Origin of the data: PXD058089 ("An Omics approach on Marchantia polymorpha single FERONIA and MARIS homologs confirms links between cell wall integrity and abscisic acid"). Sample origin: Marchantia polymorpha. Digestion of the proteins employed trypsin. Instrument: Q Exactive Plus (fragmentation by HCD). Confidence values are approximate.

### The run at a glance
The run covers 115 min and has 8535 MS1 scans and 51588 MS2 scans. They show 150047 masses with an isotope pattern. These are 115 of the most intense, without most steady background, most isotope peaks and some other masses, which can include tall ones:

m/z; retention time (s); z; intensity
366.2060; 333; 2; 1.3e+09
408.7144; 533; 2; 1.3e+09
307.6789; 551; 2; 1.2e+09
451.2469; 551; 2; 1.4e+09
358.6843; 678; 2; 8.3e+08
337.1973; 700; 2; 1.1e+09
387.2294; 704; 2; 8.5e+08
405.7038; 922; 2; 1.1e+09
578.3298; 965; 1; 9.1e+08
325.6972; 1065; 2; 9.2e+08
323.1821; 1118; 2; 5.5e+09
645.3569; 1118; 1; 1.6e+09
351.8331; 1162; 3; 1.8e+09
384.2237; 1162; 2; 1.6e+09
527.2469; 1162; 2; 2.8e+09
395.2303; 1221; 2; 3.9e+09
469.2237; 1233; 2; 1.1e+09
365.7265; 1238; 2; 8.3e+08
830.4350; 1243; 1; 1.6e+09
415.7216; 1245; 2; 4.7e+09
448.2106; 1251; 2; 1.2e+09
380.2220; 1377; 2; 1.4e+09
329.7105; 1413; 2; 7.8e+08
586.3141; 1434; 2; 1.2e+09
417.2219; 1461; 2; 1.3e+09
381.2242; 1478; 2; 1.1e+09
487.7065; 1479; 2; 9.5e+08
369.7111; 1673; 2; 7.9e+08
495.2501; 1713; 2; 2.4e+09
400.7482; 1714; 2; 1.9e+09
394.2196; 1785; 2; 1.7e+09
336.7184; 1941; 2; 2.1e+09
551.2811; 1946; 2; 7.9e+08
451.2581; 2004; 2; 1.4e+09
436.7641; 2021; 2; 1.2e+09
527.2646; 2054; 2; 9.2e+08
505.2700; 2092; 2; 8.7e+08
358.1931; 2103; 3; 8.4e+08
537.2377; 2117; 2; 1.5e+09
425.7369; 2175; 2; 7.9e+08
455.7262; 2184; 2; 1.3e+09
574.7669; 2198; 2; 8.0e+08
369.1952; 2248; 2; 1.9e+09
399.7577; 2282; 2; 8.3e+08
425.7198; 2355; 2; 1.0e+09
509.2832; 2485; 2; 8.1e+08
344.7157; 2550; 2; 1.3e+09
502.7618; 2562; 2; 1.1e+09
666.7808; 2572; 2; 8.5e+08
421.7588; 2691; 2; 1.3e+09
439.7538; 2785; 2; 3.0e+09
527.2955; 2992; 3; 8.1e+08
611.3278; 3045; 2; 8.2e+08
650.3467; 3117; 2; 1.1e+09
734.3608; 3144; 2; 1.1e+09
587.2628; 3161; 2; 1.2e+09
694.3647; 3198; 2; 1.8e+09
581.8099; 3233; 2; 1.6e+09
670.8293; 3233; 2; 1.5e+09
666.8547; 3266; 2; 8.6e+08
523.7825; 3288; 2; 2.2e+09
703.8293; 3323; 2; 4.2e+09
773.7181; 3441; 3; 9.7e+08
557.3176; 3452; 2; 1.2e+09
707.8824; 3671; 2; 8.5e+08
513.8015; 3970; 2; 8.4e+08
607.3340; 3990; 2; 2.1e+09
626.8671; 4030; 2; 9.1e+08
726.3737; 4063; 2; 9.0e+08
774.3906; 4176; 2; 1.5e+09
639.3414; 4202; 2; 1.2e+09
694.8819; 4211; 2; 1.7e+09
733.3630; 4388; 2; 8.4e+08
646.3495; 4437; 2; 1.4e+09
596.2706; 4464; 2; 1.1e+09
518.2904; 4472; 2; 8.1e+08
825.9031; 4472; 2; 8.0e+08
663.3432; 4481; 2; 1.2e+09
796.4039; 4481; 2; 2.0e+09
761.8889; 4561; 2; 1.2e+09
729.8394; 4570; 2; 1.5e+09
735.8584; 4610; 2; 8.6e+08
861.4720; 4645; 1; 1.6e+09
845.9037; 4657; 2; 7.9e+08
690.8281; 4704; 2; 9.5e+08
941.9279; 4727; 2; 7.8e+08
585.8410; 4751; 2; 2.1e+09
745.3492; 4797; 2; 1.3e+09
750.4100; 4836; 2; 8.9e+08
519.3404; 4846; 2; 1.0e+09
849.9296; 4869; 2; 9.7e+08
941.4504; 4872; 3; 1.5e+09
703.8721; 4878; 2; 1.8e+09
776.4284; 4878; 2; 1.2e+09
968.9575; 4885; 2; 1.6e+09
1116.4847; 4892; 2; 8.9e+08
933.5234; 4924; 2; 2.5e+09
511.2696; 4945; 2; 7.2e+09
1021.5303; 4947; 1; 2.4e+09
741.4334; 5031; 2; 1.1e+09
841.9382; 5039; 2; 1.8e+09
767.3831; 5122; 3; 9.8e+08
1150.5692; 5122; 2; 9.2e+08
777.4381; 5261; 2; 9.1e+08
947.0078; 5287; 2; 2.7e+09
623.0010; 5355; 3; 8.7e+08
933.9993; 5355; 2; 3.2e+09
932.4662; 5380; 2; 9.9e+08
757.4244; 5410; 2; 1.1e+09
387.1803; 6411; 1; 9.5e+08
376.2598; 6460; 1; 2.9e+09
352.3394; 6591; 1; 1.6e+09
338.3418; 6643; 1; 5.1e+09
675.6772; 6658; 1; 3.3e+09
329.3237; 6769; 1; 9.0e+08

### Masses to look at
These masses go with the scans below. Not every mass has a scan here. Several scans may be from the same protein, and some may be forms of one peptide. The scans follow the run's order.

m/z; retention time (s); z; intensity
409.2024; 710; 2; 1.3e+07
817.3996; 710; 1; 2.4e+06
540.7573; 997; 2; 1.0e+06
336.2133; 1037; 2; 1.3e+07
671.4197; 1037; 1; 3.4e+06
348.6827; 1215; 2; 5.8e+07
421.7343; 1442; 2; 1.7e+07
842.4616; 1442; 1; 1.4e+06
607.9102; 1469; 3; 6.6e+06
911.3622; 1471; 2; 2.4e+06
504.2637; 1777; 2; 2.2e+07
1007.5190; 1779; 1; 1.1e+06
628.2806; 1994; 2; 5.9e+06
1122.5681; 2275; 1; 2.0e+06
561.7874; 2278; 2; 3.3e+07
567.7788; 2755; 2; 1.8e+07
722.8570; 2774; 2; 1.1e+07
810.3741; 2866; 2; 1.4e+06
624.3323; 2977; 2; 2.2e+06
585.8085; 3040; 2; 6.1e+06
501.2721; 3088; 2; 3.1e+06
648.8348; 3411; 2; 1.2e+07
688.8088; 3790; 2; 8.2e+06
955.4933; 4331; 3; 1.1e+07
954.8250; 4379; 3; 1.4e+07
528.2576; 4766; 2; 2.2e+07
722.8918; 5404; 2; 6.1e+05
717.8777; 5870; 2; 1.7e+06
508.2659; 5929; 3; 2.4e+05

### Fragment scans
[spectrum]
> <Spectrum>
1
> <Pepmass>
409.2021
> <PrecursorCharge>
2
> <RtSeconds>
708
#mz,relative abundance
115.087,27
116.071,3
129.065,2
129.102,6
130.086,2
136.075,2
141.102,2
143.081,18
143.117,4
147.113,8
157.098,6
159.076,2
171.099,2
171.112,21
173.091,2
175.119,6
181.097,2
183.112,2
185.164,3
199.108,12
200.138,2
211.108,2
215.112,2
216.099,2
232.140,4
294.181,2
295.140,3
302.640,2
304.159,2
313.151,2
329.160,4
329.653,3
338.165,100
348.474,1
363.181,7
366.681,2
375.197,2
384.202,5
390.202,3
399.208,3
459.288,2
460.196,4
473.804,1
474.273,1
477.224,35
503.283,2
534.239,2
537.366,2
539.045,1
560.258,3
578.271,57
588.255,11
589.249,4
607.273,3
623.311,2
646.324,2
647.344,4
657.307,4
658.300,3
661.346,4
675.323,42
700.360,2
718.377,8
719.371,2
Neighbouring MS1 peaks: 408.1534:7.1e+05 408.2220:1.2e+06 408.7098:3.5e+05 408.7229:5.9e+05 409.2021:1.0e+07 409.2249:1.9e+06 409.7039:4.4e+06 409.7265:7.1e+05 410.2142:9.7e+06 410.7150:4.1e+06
Ions assigned: 338.17 = y(6)^2, 578.27 = y(5), 675.32 = y(6), 477.22 = y(4), 115.09 = a(2), 171.11 = internal PT-CO, 143.08 = b(2), 199.11 = internal PT, 363.18 = y(3), 175.12 = y(1), 232.14 = y(2), 460.20 = y(4)-NH3, 329.16 = y(6)-H2O^2, 657.31 = y(6)-H2O, 560.26 = y(5)-H2O, 329.65 = y(6)-NH3^2, 658.30 = y(6)-NH3, 295.14 = internal PTN-H2O, 181.10 = internal PT-H2O, 313.15 = internal PTN, 216.10 = internal TN, 215.11 = y(2)-NH3
Proposed peptides:
1. AAPTNMGR (0.99)

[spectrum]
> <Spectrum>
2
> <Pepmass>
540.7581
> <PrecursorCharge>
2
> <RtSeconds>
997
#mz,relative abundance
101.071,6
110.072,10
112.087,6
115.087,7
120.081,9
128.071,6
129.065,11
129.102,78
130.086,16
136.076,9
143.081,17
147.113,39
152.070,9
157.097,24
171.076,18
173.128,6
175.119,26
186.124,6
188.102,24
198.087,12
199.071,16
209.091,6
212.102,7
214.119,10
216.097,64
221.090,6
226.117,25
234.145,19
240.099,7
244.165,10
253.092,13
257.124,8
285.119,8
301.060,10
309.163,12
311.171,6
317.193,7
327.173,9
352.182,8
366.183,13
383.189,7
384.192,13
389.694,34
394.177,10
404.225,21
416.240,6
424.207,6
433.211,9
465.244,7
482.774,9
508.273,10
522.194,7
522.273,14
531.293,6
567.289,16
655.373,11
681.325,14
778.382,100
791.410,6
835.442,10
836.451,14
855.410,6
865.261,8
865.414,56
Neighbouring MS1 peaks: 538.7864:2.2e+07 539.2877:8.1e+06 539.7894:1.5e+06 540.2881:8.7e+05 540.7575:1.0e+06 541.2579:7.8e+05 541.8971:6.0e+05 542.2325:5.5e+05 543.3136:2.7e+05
Ions assigned: 778.38 = y(7), 216.10 = b(2), 865.41 = y(8), 389.69 = y(7)^2, 175.12 = y(1), 188.10 = a(2), 404.23 = y(4), 143.08 = internal AA, 567.29 = y(5), 199.07 = b(2)-NH3, 681.33 = y(6), 198.09 = b(2)-H2O, 433.21 = y(8)^2, 136.08 = imm. Y, 285.12 = b(3)-H2O, 212.10 = internal PN, 317.19 = y(3), 115.09 = internal AA-CO, 112.09 = imm. R-NH3, 424.21 = y(8)-H2O^2
Proposed peptides:
1. NTSPNYSAAR (0.99)

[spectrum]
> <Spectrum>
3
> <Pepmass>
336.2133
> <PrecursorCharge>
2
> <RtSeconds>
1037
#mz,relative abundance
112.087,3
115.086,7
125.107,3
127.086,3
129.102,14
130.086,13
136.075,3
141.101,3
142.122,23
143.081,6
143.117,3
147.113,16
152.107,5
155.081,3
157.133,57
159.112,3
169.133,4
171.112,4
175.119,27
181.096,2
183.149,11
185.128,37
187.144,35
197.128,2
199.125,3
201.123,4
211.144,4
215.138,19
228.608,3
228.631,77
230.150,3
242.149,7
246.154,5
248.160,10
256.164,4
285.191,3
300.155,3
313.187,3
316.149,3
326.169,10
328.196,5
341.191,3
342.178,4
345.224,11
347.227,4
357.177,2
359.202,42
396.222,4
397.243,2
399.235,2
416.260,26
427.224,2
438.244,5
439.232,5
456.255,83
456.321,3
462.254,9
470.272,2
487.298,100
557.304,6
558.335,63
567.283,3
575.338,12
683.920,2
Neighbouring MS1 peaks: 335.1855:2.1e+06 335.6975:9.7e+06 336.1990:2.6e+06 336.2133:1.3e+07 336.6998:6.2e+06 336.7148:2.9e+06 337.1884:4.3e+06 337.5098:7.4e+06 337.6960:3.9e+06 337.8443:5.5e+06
Ions assigned: 487.30 = y(5), 558.34 = y(6), 157.13 = a(2), 185.13 = b(2), 175.12 = y(1), 416.26 = y(4), 345.22 = y(3), 115.09 = internal AA-CO, 242.15 = internal AAV, 143.08 = internal AA, 246.15 = y(2), 328.20 = y(3)-NH3, 256.16 = b(3), 171.11 = internal AV, 313.19 = internal AAAV, 112.09 = imm. R-NH3, 143.12 = internal AV-CO, 399.24 = y(4)-NH3, 470.27 = y(5)-NH3
Proposed peptides:
1. LAAAVAR (0.95)

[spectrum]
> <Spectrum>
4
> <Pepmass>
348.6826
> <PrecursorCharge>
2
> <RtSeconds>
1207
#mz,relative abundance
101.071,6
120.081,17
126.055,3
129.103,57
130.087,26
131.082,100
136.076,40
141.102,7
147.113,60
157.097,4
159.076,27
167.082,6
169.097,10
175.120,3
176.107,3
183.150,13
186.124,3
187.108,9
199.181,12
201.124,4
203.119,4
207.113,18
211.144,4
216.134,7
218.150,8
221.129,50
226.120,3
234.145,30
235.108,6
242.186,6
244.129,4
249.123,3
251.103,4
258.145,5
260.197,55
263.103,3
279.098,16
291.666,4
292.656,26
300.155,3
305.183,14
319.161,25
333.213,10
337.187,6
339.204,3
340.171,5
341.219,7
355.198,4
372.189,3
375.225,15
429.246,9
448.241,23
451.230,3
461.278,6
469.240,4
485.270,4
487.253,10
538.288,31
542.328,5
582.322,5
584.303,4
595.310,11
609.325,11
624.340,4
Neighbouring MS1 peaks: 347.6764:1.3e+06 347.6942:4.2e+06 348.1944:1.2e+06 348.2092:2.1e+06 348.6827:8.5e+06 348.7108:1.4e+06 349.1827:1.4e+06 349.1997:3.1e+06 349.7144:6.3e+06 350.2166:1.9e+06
Ions assigned: no assignments
Proposed peptides: no peptide assigned

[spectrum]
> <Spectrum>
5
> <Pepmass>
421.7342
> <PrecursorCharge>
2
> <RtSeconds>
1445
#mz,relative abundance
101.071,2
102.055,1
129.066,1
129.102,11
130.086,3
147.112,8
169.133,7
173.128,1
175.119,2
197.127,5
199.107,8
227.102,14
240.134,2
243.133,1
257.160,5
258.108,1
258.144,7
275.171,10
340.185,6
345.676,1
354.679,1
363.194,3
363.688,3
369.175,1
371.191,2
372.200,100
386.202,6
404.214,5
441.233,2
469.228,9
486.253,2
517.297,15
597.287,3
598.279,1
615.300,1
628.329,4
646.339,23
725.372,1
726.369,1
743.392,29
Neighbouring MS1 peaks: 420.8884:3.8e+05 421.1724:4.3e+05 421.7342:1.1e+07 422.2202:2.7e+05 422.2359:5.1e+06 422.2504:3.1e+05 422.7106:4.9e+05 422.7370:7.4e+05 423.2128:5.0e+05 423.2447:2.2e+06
Ions assigned: 372.20 = y(6)^2, 743.39 = y(6), 646.34 = y(5), 517.30 = y(4), 227.10 = internal PE, 129.10 = y(1)-H2O, 275.17 = y(2), 469.23 = internal PEIE, 199.11 = internal PE-CO, 147.11 = y(1), 258.14 = y(2)-NH3, 169.13 = a(2), 386.20 = y(3)-H2O, 340.19 = internal PEI, 257.16 = y(2)-H2O, 404.21 = y(3), 197.13 = b(2), 628.33 = y(5)-H2O, 597.29 = internal PEIEQ, 130.09 = y(1)-NH3, 363.19 = y(6)-H2O^2, 363.69 = y(6)-NH3^2, 101.07 = imm. Q, 371.19 = internal IEQ, 258.11 = internal EQ, 102.06 = imm. E, 243.13 = internal EI, 726.37 = y(6)-NH3
Proposed peptides:
1. VPEIEQK (0.99)

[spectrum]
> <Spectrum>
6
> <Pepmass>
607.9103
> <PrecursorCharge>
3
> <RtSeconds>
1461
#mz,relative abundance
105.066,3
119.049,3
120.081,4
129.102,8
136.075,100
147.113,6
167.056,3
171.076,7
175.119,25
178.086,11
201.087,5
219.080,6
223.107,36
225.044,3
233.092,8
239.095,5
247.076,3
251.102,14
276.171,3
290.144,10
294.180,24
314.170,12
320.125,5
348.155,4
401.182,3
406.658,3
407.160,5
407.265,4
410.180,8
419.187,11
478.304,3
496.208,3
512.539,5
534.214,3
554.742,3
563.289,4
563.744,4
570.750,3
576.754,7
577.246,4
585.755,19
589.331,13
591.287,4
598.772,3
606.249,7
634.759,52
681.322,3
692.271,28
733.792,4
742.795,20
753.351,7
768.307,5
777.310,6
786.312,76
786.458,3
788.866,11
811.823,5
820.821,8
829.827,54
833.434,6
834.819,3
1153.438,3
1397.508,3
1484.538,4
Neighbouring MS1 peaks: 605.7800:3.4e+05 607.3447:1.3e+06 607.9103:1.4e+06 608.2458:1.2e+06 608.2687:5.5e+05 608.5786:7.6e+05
Ions assigned: 136.08 = imm. Y, 786.31 = y(14)^2, 829.83 = y(15)^2, 634.76 = y(11)^2, 223.11 = a(2), 692.27 = y(12)^2, 175.12 = y(1), 742.80 = y(13)^2, 251.10 = b(2), 419.19 = y(3), 290.14 = y(2), 820.82 = y(15)-H2O^2, 410.18 = y(6)^2, 233.09 = b(2)-H2O, 606.25 = y(10)^2, 777.31 = y(14)-H2O^2, 320.13 = b(3)-H2O, 733.79 = y(13)-H2O^2, 496.21 = y(8)^2, 534.21 = y(4)
Proposed peptides:
1. YSSTDGGYGDREDEDR (0.99)

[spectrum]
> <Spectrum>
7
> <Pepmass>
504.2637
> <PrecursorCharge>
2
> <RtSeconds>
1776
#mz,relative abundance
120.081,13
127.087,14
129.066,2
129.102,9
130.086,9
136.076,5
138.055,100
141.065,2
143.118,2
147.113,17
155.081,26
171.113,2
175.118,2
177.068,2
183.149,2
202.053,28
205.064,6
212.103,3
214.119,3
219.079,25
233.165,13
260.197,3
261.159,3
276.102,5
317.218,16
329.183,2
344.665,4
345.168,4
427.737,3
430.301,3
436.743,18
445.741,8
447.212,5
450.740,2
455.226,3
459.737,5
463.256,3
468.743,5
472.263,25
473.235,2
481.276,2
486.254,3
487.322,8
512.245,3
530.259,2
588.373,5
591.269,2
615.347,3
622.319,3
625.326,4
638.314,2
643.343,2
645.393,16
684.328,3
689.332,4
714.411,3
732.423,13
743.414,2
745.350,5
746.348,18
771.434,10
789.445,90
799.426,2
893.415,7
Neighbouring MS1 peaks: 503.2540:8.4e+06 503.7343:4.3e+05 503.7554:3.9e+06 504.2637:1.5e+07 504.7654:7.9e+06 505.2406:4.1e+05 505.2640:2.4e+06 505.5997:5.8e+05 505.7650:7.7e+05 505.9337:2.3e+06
Ions assigned: 789.45 = y(9), 155.08 = b(2)-CH4SO, 219.08 = b(2), 472.26 = precursor-CH4SO^2, 436.74 = y(10)-CH4SO^2, 147.11 = y(1), 645.39 = y(7), 317.22 = y(3), 732.42 = y(8), 771.43 = y(9)-H2O, 129.10 = y(1)-H2O, 130.09 = y(1)-NH3, 487.32 = y(5), 468.74 = y(10)^2, 459.74 = y(10)-H2O^2, 276.10 = b(3), 588.37 = y(6), 430.30 = y(4), 212.10 = b(3)-CH4SO, 260.20 = y(2), 684.33 = b(9)-CH4SO, 714.41 = y(8)-H2O, 329.18 = internal GTGL
Proposed peptides:
1. AM(+15.99)GSGTGLGLK (0.99)

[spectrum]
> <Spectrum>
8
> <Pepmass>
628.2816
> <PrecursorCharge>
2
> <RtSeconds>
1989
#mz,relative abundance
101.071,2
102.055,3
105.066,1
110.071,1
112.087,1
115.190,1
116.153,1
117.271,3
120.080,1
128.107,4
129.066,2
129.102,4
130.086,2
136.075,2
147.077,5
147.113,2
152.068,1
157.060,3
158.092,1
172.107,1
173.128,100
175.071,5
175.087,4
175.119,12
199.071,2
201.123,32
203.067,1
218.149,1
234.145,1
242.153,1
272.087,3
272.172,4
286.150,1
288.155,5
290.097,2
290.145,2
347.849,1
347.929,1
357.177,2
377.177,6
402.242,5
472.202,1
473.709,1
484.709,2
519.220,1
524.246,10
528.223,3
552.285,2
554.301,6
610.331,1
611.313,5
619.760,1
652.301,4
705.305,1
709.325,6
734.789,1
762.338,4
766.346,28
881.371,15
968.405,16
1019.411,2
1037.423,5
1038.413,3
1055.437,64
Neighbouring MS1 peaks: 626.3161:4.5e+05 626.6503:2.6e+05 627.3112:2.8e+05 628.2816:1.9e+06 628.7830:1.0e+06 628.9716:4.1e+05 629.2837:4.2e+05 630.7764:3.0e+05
Ions assigned: 173.13 = a(2), 1055.44 = y(10), 201.12 = b(2), 766.35 = y(7), 968.41 = y(9), 881.37 = y(8), 175.12 = y(1), 524.25 = y(4), 377.18 = y(3), 709.33 = y(6), 175.07 = internal SS, 1037.42 = y(10)-H2O, 147.08 = internal SS-CO, 288.16 = b(3), 652.30 = y(5), 272.09 = internal SSD-H2O, 528.22 = y(10)^2, 157.06 = internal SS-H2O, 1038.41 = y(10)-NH3, 357.18 = b(4)-H2O, 290.10 = internal SSD, 290.15 = y(2), 484.71 = y(9)^2, 101.07 = imm. Q, 203.07 = internal SD, 519.22 = y(10)-H2O^2, 112.09 = imm. R-NH3, 619.76 = precursor-NH3^2, 120.08 = imm. F, 158.09 = y(1)-NH3, 472.20 = b(5)-H2O
Proposed peptides:
1. SISSDGGQFSDR (0.99)

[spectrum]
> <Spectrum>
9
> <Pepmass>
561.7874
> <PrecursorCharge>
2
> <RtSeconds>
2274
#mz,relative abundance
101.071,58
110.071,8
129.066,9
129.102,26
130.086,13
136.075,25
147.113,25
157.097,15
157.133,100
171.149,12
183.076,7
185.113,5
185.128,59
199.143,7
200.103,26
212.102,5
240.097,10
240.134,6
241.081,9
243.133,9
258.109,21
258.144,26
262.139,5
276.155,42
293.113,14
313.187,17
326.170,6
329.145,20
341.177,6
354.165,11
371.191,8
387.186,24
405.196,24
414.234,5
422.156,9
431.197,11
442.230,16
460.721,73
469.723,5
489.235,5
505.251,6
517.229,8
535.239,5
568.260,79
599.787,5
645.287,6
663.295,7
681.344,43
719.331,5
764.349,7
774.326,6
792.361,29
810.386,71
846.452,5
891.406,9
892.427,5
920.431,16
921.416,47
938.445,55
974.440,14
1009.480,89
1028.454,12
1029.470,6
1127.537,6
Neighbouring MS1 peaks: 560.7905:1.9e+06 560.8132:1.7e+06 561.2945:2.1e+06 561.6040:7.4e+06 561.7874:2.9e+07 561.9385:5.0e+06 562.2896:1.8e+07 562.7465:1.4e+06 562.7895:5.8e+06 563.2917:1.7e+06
Ions assigned: 157.13 = a(2), 1009.48 = y(8), 568.26 = y(4), 460.72 = y(7)-H2O^2, 810.39 = y(6), 185.13 = b(2), 101.07 = imm. Q, 938.45 = y(7), 921.42 = y(7)-NH3, 681.34 = y(5), 276.16 = y(2), 258.14 = y(2)-H2O, 200.10 = internal AQ, 129.10 = y(1)-H2O, 147.11 = y(1), 136.08 = imm. Y, 387.19 = y(3)-H2O, 405.20 = y(3), 258.11 = internal QE, 329.15 = internal AQE, 313.19 = b(3), 442.23 = b(4), 920.43 = y(7)-H2O, 293.11 = internal YE, 130.09 = y(1)-NH3, 240.10 = internal QE-H2O, 243.13 = internal EI, 422.16 = internal YEE, 371.19 = internal QEI, 341.18 = y(5)^2, 535.24 = internal EIYE, 414.23 = a(4), 469.72 = y(7)^2
Proposed peptides:
1. IAQEIYEEK (0.99)

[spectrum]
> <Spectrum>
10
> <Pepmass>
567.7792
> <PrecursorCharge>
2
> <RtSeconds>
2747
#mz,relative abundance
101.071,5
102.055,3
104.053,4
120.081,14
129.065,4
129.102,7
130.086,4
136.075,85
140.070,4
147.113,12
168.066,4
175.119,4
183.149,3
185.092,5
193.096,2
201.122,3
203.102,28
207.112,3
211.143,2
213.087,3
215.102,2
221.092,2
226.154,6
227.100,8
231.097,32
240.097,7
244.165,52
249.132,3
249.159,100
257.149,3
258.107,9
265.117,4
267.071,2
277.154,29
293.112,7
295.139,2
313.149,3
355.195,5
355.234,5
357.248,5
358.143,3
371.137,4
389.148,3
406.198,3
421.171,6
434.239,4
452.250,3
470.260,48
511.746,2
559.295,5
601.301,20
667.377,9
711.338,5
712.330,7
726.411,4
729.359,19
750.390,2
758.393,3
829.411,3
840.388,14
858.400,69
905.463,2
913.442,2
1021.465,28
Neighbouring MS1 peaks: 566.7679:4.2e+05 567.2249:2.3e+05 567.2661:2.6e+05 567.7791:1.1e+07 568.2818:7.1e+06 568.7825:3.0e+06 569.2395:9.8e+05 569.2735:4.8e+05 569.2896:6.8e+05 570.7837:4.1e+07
Ions assigned: 249.16 = a(2), 136.08 = imm. Y, 858.40 = y(7), 244.17 = y(2), 470.26 = y(4), 277.15 = b(2), 1021.47 = y(8), 601.30 = y(5), 729.36 = y(6), 840.39 = y(7)-H2O, 147.11 = y(1), 258.11 = internal EQ, 227.10 = internal PE, 712.33 = y(6)-NH3, 240.10 = internal EQ-H2O, 129.10 = y(1)-H2O, 293.11 = internal YE, 226.15 = y(2)-H2O, 421.17 = internal YEQ, 101.07 = imm. Q, 355.20 = y(3)-H2O, 265.12 = internal YE-CO, 104.05 = imm. M, 371.14 = internal EQM-H2O, 130.09 = y(1)-NH3, 102.06 = imm. E, 406.20 = b(3), 389.15 = internal EQM, 452.25 = y(4)-H2O, 358.14 = internal MPE
Proposed peptides:
1. LYEQMPEPK (0.99)

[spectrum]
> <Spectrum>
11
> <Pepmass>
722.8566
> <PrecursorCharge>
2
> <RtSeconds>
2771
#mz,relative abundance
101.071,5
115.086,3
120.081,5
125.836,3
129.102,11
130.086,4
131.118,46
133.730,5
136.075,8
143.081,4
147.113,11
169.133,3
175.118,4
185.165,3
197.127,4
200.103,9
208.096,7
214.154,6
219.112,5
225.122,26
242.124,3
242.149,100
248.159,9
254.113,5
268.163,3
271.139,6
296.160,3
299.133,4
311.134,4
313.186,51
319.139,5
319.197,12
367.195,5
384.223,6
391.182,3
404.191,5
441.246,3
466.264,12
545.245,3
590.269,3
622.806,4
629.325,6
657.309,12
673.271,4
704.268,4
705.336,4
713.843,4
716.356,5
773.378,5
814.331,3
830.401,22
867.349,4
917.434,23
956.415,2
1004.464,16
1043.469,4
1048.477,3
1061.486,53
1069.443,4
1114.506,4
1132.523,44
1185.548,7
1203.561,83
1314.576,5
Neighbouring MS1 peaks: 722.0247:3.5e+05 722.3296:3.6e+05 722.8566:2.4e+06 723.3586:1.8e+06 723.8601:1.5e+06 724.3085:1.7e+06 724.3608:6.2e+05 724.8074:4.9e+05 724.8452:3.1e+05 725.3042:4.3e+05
Ions assigned: 242.15 = b(2), 1203.56 = y(13), 1061.49 = y(11), 313.19 = b(3), 1132.52 = y(12), 225.12 = b(2)-NH3, 917.43 = y(9), 830.40 = y(8), 1004.46 = y(10), 657.31 = y(14)-H2O^2, 466.26 = y(4), 319.20 = y(3), 129.10 = y(1)-H2O, 147.11 = y(1), 200.10 = internal QA, 248.16 = y(2), 136.08 = imm. Y, 1185.55 = y(13)-H2O, 384.22 = b(4), 271.14 = internal QAA, 629.33 = y(5), 214.15 = a(2), 120.08 = imm. F, 773.38 = y(7), 367.20 = b(4)-NH3, 219.11 = internal FA, 101.07 = imm. Q, 716.36 = y(6), 130.09 = y(1)-NH3, 1043.47 = y(11)-H2O, 713.84 = precursor-H2O^2, 143.08 = internal AA, 1114.51 = y(12)-H2O, 441.25 = b(5), 296.16 = b(3)-NH3, 115.09 = internal AA-CO
Proposed peptides:
1. LQAAGSSGGSYFATK (0.99)

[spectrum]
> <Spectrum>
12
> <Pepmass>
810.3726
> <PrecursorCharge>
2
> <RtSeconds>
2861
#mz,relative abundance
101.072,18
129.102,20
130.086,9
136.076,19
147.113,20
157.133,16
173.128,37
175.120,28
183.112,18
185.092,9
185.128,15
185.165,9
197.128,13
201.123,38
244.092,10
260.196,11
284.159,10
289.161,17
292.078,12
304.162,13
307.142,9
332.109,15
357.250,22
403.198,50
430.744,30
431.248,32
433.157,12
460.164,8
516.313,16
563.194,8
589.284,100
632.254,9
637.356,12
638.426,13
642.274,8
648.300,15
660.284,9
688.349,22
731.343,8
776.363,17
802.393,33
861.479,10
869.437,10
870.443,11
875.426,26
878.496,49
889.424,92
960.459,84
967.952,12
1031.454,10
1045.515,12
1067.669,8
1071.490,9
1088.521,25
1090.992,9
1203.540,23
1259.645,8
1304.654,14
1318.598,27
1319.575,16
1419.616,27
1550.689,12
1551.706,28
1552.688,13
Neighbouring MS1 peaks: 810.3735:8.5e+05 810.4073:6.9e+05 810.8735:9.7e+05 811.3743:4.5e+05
Ions assigned: 589.28 = y(4), 889.42 = y(7), 960.46 = y(8), 403.20 = y(3), 201.12 = b(2), 173.13 = a(2), 802.39 = y(6), 175.12 = y(1), 1419.62 = y(12), 1088.52 = y(9), 1203.54 = y(10), 688.35 = y(5), 101.07 = imm. Q, 183.11 = b(2)-H2O, 289.16 = y(2), 332.11 = internal TDD, 433.16 = internal TTDD, 284.16 = b(3)-H2O, 1031.45 = b(10), 244.09 = internal DQ, 1071.49 = y(9)-NH3, 660.28 = b(6), 460.16 = internal TDDQ, 642.27 = b(6)-H2O
Proposed peptides:
1. VTTDDQASNVWNNR (0.99)

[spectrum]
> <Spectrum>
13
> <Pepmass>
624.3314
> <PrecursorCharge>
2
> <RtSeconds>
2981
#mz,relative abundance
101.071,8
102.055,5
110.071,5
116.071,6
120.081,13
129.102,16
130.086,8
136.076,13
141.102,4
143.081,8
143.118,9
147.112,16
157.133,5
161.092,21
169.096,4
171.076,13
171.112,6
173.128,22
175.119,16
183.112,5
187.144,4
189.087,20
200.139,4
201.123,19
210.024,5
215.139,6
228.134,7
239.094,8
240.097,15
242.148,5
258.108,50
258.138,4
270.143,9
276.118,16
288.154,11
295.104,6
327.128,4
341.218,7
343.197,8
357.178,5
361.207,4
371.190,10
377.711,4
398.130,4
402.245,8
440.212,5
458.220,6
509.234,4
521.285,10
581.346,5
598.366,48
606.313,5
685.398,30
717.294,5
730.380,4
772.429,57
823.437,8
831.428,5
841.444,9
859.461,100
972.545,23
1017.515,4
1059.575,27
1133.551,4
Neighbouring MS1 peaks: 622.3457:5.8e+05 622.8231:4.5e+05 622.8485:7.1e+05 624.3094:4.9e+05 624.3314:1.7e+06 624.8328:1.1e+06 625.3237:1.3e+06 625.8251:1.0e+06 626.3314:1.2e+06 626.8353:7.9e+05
Ions assigned: 859.46 = y(9), 772.43 = y(8), 258.11 = b(3)-H2O, 598.37 = y(6), 685.40 = y(7), 1059.58 = y(11), 972.55 = y(10), 173.13 = internal SL-CO, 161.09 = a(2), 189.09 = b(2), 201.12 = internal SL, 175.12 = y(1), 276.12 = b(3), 171.08 = b(2)-H2O, 288.15 = internal SSL, 371.19 = b(4)-H2O, 521.29 = y(11)-H2O^2, 143.12 = internal GL-CO, 841.44 = y(9)-H2O, 270.14 = internal SSL-H2O, 402.25 = y(4), 228.13 = internal GGL, 458.22 = b(5)-H2O, 171.11 = internal GL, 183.11 = internal SL-H2O, 377.71 = y(8)-H2O^2
Proposed peptides:
1. TSSLSSSPVGGLR (0.99)

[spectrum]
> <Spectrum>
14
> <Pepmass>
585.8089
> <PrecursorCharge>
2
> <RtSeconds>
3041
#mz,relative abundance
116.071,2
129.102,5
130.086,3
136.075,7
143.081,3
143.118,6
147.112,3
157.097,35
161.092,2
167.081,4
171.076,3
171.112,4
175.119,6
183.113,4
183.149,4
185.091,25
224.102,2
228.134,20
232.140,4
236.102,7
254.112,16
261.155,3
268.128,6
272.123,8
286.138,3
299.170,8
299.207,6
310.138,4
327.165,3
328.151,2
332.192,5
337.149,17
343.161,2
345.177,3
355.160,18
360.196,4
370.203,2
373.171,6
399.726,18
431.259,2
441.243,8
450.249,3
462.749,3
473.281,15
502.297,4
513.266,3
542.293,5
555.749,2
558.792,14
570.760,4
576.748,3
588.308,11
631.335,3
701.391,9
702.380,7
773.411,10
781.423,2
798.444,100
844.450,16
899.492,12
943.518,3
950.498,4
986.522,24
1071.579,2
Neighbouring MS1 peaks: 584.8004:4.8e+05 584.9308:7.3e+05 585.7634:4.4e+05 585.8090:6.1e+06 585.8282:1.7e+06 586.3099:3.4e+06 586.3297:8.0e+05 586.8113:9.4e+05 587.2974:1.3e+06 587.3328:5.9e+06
Ions assigned: 798.44 = y(7), 157.10 = a(2), 185.09 = b(2), 986.52 = y(9), 399.73 = y(7)^2, 355.16 = b(4)-H2O, 254.11 = b(3)-H2O, 473.28 = y(4), 899.49 = y(8), 588.31 = y(5), 701.39 = y(6), 441.24 = y(8)-H2O^2, 299.17 = internal LQG, 272.12 = b(3), 175.12 = y(1), 373.17 = b(4), 268.13 = internal PST-H2O, 542.29 = y(10)^2, 167.08 = b(2)-H2O, 232.14 = y(2), 360.20 = y(3), 450.25 = y(8)^2, 286.14 = internal PST, 345.18 = a(4), 781.42 = y(7)-NH3
Proposed peptides:
1. SPSTPLDLQGR (0.99)
Another precursor seems to contribute: VGAVAAAEAVANK (2+, m/z 585.83): 147.11 = y(1), 228.13 = b(3), 261.16 = y(2), 332.19 = y(3), 431.26 = y(4), 502.30 = y(5), 631.34 = y(6), 702.38 = y(7), 773.41 = y(8), 844.45 = y(9), 943.52 = y(10), 1071.58 = y(12)

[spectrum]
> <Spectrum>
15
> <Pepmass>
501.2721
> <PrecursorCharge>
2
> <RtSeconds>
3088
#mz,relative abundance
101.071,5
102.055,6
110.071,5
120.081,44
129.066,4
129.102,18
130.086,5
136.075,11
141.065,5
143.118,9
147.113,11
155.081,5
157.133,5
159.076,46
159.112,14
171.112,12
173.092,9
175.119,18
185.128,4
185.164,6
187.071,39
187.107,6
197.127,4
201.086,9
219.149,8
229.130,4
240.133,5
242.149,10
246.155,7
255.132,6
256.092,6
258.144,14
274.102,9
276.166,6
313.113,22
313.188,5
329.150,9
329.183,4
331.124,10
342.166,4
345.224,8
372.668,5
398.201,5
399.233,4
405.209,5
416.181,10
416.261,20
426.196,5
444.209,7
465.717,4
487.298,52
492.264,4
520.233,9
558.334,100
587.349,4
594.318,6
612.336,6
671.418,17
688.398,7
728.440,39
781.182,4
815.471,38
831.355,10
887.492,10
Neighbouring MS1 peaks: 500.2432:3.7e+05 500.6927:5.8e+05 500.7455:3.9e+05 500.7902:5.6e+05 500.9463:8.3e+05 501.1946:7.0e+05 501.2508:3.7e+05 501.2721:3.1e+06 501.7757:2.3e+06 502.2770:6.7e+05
Against scan 3, this peptide measures about 330.12 Da heavier. Shared peaks include scan 3's y(1), y(2), y(3), y(4), y(5) and y(6).
Ions assigned: 558.33 = y(6), 487.30 = y(5), 159.08 = a(2), 187.07 = b(2), 728.44 = y(8), 815.47 = y(9), 313.11 = b(4)-H2O, 416.26 = y(4), 175.12 = y(1), 671.42 = y(7), 258.14 = internal SGL, 171.11 = internal GL, 331.12 = b(4), 242.15 = internal GLA, 274.10 = b(3), 143.12 = internal GL-CO, 345.22 = y(3), 444.21 = b(5), 246.16 = y(2), 256.09 = b(3)-H2O, 240.13 = internal SGL-H2O, 426.20 = b(5)-H2O, 313.19 = internal GLAA, 157.13 = internal LA-CO, 185.13 = internal LA, 229.13 = y(2)-NH3, 492.26 = precursor-H2O^2, 329.18 = internal ASGL, 399.23 = y(4)-NH3
Proposed peptides:
1. DASGLAAAVAR (0.99)

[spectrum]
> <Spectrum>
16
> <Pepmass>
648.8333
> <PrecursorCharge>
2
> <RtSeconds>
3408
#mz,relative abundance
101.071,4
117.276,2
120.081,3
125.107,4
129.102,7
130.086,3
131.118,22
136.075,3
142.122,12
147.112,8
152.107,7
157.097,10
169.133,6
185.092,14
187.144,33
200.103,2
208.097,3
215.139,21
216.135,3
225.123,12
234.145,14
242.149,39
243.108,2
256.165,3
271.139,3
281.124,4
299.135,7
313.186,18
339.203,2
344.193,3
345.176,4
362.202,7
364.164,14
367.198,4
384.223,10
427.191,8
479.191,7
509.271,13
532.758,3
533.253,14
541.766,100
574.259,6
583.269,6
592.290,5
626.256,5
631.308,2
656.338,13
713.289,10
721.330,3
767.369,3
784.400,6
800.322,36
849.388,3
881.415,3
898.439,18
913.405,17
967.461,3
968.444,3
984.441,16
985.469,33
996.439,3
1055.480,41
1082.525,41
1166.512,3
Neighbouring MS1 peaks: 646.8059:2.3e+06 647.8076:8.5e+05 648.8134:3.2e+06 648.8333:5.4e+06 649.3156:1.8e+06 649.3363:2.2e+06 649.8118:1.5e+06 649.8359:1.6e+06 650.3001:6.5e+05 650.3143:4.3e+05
Ions assigned: 541.77 = y(9)^2, 1082.53 = y(9), 985.47 = y(8), 187.14 = a(2), 215.14 = b(2), 898.44 = y(7), 533.25 = y(9)-NH3^2, 185.09 = internal PS, 234.15 = y(2), 656.34 = y(5), 509.27 = y(4), 157.10 = internal PS-CO, 427.19 = internal PSNQ, 147.11 = y(1), 129.10 = y(1)-H2O, 362.20 = y(3), 299.14 = internal PSN, 784.40 = y(6), 574.26 = internal PSNQF, 592.29 = y(10)^2, 101.07 = imm. Q, 345.18 = y(3)-NH3, 281.12 = internal PSN-H2O, 120.08 = imm. F, 967.46 = y(8)-H2O, 344.19 = y(3)-H2O, 881.42 = y(7)-NH3, 216.14 = y(2)-H2O, 532.76 = y(9)-H2O^2, 130.09 = y(1)-NH3, 968.44 = y(8)-NH3, 721.33 = internal PSNQFF, 767.37 = y(6)-NH3, 243.11 = internal NQ
Proposed peptides:
1. LTPSNQFFQSK (0.99)
Another precursor seems to contribute: LQAAISSFDC(+57.02)GK (2+, m/z 648.82): 242.15 = b(2), 313.19 = b(3), 364.16 = y(3), 384.22 = b(4), 479.19 = y(4), 626.26 = y(5), 713.29 = y(6), 800.32 = y(7), 913.41 = y(8), 984.44 = y(9), 1055.48 = y(10)

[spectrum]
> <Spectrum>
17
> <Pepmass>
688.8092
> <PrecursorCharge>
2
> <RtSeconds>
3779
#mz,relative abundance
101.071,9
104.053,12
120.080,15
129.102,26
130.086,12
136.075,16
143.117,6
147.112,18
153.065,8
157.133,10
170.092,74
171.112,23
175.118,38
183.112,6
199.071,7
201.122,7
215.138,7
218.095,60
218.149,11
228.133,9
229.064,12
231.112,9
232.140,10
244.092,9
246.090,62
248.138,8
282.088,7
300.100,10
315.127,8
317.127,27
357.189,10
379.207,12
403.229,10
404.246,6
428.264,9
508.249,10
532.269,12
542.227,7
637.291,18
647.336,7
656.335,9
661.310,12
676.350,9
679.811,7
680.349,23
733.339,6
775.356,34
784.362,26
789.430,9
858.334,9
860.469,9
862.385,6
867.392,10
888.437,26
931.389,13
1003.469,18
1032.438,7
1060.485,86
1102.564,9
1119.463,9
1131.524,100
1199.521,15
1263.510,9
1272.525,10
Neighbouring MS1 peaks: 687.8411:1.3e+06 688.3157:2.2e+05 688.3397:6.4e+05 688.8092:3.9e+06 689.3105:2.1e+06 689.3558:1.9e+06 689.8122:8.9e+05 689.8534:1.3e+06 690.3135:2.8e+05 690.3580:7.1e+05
Ions assigned: 1131.52 = y(10), 1060.49 = y(9), 246.09 = b(2), 218.10 = a(2), 175.12 = y(1), 775.36 = y(6), 317.13 = b(3), 888.44 = y(7), 1003.47 = y(8), 661.31 = y(5), 104.05 = imm. M, 229.06 = b(2)-NH3, 532.27 = y(4), 403.23 = y(3), 300.10 = b(3)-NH3, 228.13 = internal IN, 244.09 = internal NE
Proposed peptides:
1. NMAGDINEELDR (0.99)
Another precursor seems to contribute: QFNQALEESIAK (2+, m/z 689.36): 147.11 = y(1), 218.15 = y(2), 676.35 = y(6), 789.43 = y(7), 860.47 = y(8), 1102.56 = y(10)

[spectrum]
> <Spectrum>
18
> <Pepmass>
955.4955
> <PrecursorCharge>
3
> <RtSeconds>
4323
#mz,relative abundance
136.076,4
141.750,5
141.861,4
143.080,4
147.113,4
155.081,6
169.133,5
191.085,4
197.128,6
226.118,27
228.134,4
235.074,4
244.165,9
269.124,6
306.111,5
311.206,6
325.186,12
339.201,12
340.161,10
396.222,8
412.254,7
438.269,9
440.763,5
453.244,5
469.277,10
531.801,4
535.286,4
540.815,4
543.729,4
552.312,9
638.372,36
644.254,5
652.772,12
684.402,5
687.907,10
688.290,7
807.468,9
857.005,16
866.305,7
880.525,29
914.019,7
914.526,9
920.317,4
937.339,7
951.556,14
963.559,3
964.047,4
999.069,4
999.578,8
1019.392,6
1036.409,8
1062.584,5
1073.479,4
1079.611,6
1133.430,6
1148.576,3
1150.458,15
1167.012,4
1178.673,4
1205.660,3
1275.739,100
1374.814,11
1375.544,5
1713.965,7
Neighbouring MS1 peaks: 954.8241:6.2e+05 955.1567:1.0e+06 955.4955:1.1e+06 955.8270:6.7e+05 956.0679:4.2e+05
Ions assigned: 1275.74 = y(12), 638.37 = y(12)^2, 880.53 = y(8), 226.12 = internal PQ, 857.01 = y(17)^2, 1150.46 = b(12), 951.56 = y(9), 325.19 = internal PVQ, 339.20 = internal PGAI, 1374.81 = y(13), 687.91 = y(13)^2, 340.16 = internal NPGA, 469.28 = y(4), 438.27 = internal PGAIV, 244.17 = y(2), 914.53 = y(18)^2 13C, 999.58 = y(20)^2 13C, 1036.41 = b(11), 396.22 = internal PVQA, 866.31 = b(9), 937.34 = b(10), 914.02 = y(18)^2, 412.25 = internal PVSK, 155.08 = internal PG, 1133.43 = b(12)-NH3, 197.13 = internal VP, 1079.61 = y(10), 269.12 = internal NPG, 1019.39 = b(11)-NH3, 169.13 = internal VP-CO, 440.76 = y(8)^2, 684.40 = y(6), 1062.58 = y(10)-NH3, 306.11 = b(3), 143.08 = internal AA, 999.07 = y(20)^2, 147.11 = y(1), 1178.67 = y(11), 191.09 = a(2), 531.80 = y(10)-NH3^2, 235.07 = internal SM(+15.99), 920.32 = b(10)-NH3, 228.13 = internal VQ, 963.56 = y(19)^2, 1205.66 = y(25)^2
Proposed peptides:
1. SMSM(+15.99)GGNNAAVNPGAIVPVQAPVSKPQPK at M+2 (0.80)
2. SM(+15.99)SMGGNNAAVNPGAIVPVQAPVSKPQPK at M+2 (0.20)
The peaks do not settle the modification site.

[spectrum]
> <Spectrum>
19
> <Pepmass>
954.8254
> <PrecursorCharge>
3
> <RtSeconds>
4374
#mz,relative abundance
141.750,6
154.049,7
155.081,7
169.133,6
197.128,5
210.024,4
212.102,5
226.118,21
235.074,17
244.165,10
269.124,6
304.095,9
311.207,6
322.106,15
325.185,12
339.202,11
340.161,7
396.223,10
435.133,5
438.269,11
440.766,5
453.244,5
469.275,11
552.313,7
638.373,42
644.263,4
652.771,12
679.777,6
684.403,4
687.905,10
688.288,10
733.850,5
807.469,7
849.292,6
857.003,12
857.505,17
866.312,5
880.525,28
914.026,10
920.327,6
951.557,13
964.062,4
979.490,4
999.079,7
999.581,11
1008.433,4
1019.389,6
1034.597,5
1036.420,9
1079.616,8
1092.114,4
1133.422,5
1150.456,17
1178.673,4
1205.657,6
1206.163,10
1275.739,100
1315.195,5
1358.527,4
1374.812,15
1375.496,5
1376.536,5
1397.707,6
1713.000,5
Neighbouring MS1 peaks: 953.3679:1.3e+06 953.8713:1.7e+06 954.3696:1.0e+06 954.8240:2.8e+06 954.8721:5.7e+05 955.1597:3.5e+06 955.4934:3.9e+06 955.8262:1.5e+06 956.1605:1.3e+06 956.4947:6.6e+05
Ions assigned: 1275.74 = y(12), 638.37 = y(12)^2, 880.53 = y(8), 226.12 = internal PQ, 857.51 = y(17)^2 13C, 235.07 = b(2), 1150.46 = b(12), 322.11 = b(3), 1374.81 = y(13), 951.56 = y(9), 857.00 = y(17)^2, 325.19 = internal PVQ, 339.20 = internal PGAI, 469.28 = y(4), 999.58 = y(20)^2 13C, 438.27 = internal PGAIV, 914.03 = y(18)^2, 396.22 = internal PVQA, 687.91 = y(13)^2, 244.17 = y(2), 1206.16 = y(25)^2 13C, 304.10 = b(3)-H2O, 1036.42 = b(11), 1079.62 = y(10), 155.08 = internal PG, 999.08 = y(20)^2, 340.16 = internal NPGA, 269.12 = internal NPG, 169.13 = internal VP-CO, 849.29 = b(9)-NH3, 1019.39 = b(11)-NH3, 1205.66 = y(25)^2, 920.33 = b(10)-NH3, 197.13 = internal VP, 1133.42 = b(12)-NH3, 866.31 = b(9), 1034.60 = y(21)^2, 1713.00 = y(17), 435.13 = b(4)-H2O, 212.10 = internal NP, 440.77 = y(8)^2, 684.40 = y(6), 1178.67 = y(11)
Proposed peptides:
1. SM(+15.99)SMGGNNAAVNPGAIVPVQAPVSKPQPK (0.99)

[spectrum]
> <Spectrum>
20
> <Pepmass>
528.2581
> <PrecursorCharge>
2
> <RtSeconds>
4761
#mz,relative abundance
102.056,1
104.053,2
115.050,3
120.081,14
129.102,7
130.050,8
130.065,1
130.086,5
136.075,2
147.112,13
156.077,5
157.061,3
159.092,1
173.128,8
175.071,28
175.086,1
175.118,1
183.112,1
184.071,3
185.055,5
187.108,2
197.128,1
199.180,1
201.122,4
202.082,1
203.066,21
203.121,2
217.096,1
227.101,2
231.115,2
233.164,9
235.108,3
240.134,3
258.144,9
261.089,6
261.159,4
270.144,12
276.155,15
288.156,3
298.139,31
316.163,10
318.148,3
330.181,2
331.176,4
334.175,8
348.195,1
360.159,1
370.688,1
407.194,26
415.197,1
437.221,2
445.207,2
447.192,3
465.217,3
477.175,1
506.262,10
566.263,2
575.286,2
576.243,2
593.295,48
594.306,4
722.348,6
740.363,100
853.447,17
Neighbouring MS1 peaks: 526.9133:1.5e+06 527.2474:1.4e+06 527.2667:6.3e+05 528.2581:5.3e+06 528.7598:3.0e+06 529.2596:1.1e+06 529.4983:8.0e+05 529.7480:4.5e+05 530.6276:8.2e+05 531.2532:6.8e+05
Ions assigned: 740.36 = y(6), 593.30 = y(5), 298.14 = b(3)-H2O, 175.07 = a(2), 407.19 = y(3), 203.07 = b(2), 853.45 = y(7), 276.16 = y(2), 120.08 = imm. F, 147.11 = y(1), 316.16 = internal FSV-H2O, 506.26 = y(4), 258.14 = y(2)-H2O, 233.16 = internal IF-CO, 334.18 = internal FSV, 173.13 = internal SI-CO, 129.10 = y(1)-H2O, 261.09 = internal ME, 722.35 = y(6)-H2O, 185.06 = b(2)-H2O, 130.09 = y(1)-NH3, 261.16 = internal IF, 201.12 = internal SI, 318.15 = internal SVM, 288.16 = a(3), 465.22 = internal FSVM, 447.19 = internal SVME, 235.11 = internal FS, 187.11 = internal SV, 104.05 = imm. M, 445.21 = b(4)-H2O, 231.12 = internal VM, 575.29 = y(5)-H2O, 203.12 = internal VM-CO, 370.69 = y(6)^2, 183.11 = internal SI-H2O, 360.16 = internal VME, 217.10 = internal FS-H2O, 102.06 = imm. E
Proposed peptides:
1. DSIFSVMEK (0.99)

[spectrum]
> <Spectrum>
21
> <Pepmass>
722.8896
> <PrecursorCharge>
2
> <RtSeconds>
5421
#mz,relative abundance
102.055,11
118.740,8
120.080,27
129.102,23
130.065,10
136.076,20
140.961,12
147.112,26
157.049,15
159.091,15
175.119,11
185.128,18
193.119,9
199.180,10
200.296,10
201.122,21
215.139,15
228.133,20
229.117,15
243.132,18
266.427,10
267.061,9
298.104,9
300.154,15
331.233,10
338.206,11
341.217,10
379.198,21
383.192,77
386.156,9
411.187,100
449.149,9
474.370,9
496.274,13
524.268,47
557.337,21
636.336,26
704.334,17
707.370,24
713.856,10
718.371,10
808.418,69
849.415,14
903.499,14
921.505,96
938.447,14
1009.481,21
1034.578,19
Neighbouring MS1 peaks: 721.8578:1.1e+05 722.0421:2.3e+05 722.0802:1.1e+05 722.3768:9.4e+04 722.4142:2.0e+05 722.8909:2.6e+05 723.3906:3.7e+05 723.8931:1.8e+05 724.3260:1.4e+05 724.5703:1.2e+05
Ions assigned: 411.19 = b(4), 921.51 = y(9), 383.19 = a(4), 808.42 = y(8), 524.27 = b(5), 636.34 = y(6), 147.11 = y(1), 707.37 = y(7), 129.10 = y(1)-H2O, 379.20 = y(3), 201.12 = internal TV, 1034.58 = y(10), 229.12 = internal DL, 215.14 = internal IT, 300.15 = internal ADL, 903.50 = y(9)-H2O, 849.42 = b(9)-NH3, 496.27 = a(5), 298.10 = b(3)
Proposed peptides:
1. (-17.03)-QADLIITAGTVTMK (0.99)

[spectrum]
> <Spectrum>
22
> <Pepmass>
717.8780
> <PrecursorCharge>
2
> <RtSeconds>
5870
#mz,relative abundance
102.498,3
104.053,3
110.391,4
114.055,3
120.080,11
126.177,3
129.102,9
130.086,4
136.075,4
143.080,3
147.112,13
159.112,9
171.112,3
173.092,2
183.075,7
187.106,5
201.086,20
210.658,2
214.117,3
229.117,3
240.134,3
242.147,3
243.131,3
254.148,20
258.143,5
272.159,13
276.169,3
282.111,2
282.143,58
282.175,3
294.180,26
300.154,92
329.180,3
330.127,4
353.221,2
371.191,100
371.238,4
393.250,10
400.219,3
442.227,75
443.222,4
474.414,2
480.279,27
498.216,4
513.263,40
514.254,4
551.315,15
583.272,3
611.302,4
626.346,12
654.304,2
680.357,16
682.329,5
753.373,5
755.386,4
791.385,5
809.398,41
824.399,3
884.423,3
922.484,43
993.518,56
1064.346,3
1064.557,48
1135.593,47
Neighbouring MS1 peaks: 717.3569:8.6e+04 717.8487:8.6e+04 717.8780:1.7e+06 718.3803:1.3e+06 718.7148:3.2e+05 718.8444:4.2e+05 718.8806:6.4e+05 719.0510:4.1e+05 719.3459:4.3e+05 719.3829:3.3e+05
Ions assigned: 371.19 = b(4), 300.15 = b(3), 442.23 = b(5), 282.14 = b(3)-H2O, 993.52 = y(9), 1064.56 = y(10), 1135.59 = y(11), 922.48 = y(8), 809.40 = y(7), 513.26 = b(6), 480.28 = y(4), 294.18 = y(2), 201.09 = b(2), 680.36 = y(6), 551.32 = y(5), 272.16 = a(3), 147.11 = y(1), 626.35 = b(7), 120.08 = imm. F, 393.25 = y(3), 129.10 = y(1)-H2O, 159.11 = internal SV-CO, 183.08 = b(2)-H2O, 187.11 = internal SV, 258.14 = internal SVA, 791.39 = y(7)-H2O, 755.39 = b(8), 330.13 = internal EEA, 130.09 = y(1)-NH3, 143.08 = internal AA, 242.15 = internal VAA, 329.18 = internal SVAA, 114.06 = b(1), 240.13 = internal SVA-H2O, 171.11 = internal VA, 214.12 = internal AAA, 276.17 = y(2)-H2O, 243.13 = internal IE, 884.42 = b(9), 173.09 = a(2)
Proposed peptides:
1. (+42.01)-ASVAAAIEEASVFK (0.99)

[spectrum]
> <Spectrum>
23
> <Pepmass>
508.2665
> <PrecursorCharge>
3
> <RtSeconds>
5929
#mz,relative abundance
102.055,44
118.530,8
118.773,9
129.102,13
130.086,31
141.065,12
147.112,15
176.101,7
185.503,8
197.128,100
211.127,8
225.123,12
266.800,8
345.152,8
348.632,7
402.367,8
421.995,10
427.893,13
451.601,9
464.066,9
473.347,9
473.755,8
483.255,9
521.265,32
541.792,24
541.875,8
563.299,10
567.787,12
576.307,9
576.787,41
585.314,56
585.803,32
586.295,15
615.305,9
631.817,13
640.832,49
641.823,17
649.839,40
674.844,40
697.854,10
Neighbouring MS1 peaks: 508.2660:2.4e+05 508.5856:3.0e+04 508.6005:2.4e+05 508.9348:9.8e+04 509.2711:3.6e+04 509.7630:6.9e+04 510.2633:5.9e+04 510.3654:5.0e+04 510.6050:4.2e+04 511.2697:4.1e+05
Ions assigned: no assignments
Proposed peptides: not identified

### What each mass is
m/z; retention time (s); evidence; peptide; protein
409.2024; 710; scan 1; AAPTNMGR; ENTH domain-containing protein (A0AAF6BMV9)
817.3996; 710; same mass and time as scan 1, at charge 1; AAPTNMGR; ENTH domain-containing protein (A0AAF6BMV9)
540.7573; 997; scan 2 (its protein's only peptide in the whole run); NTSPNYSAAR; G protein gamma domain-containing protein (A0AAF6BJV1) (rests on one peptide)
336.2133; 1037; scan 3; LAAAVAR; ENTH domain-containing protein (A0AAF6BMV9)
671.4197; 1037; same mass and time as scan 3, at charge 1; LAAAVAR; ENTH domain-containing protein (A0AAF6BMV9)
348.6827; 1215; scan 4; unlabelled; -
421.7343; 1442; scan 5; VPEIEQK; ENTH domain-containing protein (A0AAF6BMV9)
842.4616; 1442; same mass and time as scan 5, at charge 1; VPEIEQK; ENTH domain-containing protein (A0AAF6BMV9)
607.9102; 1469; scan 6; YSSTDGGYGDREDEDR; ENTH domain-containing protein (A0AAF6BMV9)
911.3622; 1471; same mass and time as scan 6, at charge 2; YSSTDGGYGDREDEDR; ENTH domain-containing protein (A0AAF6BMV9)
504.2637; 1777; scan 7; AM(+15.99)GSGTGLGLK; ENTH domain-containing protein (A0AAF6BMV9)
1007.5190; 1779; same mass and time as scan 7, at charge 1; AM(+15.99)GSGTGLGLK; ENTH domain-containing protein (A0AAF6BMV9)
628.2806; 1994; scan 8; SISSDGGQFSDR; Nucleoporin Nup188 N-terminal subdomain III domain-containing protein (A0AAF6ARN0)
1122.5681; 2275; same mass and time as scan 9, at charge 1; IAQEIYEEK; NADH:ubiquinone oxidoreductase-like 20kDa subunit domain-containing protein (A0A679DYI6)
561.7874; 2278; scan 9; IAQEIYEEK; NADH:ubiquinone oxidoreductase-like 20kDa subunit domain-containing protein (A0A679DYI6)
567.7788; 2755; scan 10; LYEQMPEPK; NADH:ubiquinone oxidoreductase-like 20kDa subunit domain-containing protein (A0A679DYI6)
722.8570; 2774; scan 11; LQAAGSSGGSYFATK; ENTH domain-containing protein (A0AAF6BMV9)
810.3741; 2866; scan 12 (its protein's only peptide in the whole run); VTTDDQASNVWNNR; protein-serine/threonine phosphatase (A0A176WPF6) (rests on one peptide)
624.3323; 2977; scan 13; TSSLSSSPVGGLR; Nucleoporin Nup188 N-terminal subdomain III domain-containing protein (A0AAF6ARN0)
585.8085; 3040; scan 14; SPSTPLDLQGR; Nucleoporin Nup188 N-terminal subdomain III domain-containing protein (A0AAF6ARN0)
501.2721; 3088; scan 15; DASGLAAAVAR; ENTH domain-containing protein (A0AAF6BMV9)
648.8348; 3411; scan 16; LTPSNQFFQSK; NADH:ubiquinone oxidoreductase-like 20kDa subunit domain-containing protein (A0A679DYI6)
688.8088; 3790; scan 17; NMAGDINEELDR; t-SNARE coiled-coil homology domain-containing protein (A0A176W4U5)
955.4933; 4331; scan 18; SMSM(+15.99)GGNNAAVNPGAIVPVQAPVSKPQPK at M+2 (site uncertain); ENTH domain-containing protein (A0AAF6BMV9)
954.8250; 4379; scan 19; SM(+15.99)SMGGNNAAVNPGAIVPVQAPVSKPQPK; ENTH domain-containing protein (A0AAF6BMV9)
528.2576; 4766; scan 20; DSIFSVMEK; ENTH domain-containing protein (A0AAF6BMV9)
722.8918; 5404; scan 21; (-17.03)-QADLIITAGTVTMK; NADH:ubiquinone oxidoreductase-like 20kDa subunit domain-containing protein (A0A679DYI6)
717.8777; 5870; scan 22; (+42.01)-ASVAAAIEEASVFK; Nucleoporin Nup188 N-terminal subdomain III domain-containing protein (A0AAF6ARN0)
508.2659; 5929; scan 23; unlabelled; -

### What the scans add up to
- Scans 1, 3, 5, 6, 7, 11, 15, 18, 19 and 20: 9 peptides of ENTH domain-containing protein (Mp_6g02740, A0AAF6BMV9). These scans cover residues 25-31, 176-191, 314-324, 349-363, 622-650, 689-697 and 703-721 of its 863 residues.
- Scans 8, 13, 14 and 22: 4 peptides of Nucleoporin Nup188 N-terminal subdomain III domain-containing protein (Mp_1g18700, A0AAF6ARN0). These scans cover residues 2-15, 35-46, 1755-1765 and 1905-1917 of its 2067 residues.
- Scans 9, 10, 16 and 21: 4 peptides of NADH:ubiquinone oxidoreductase-like 20kDa subunit domain-containing protein (Mp_zg00990, A0A679DYI6). These scans cover residues 100-113, 121-129, 186-194 and 221-231 of its 252 residues.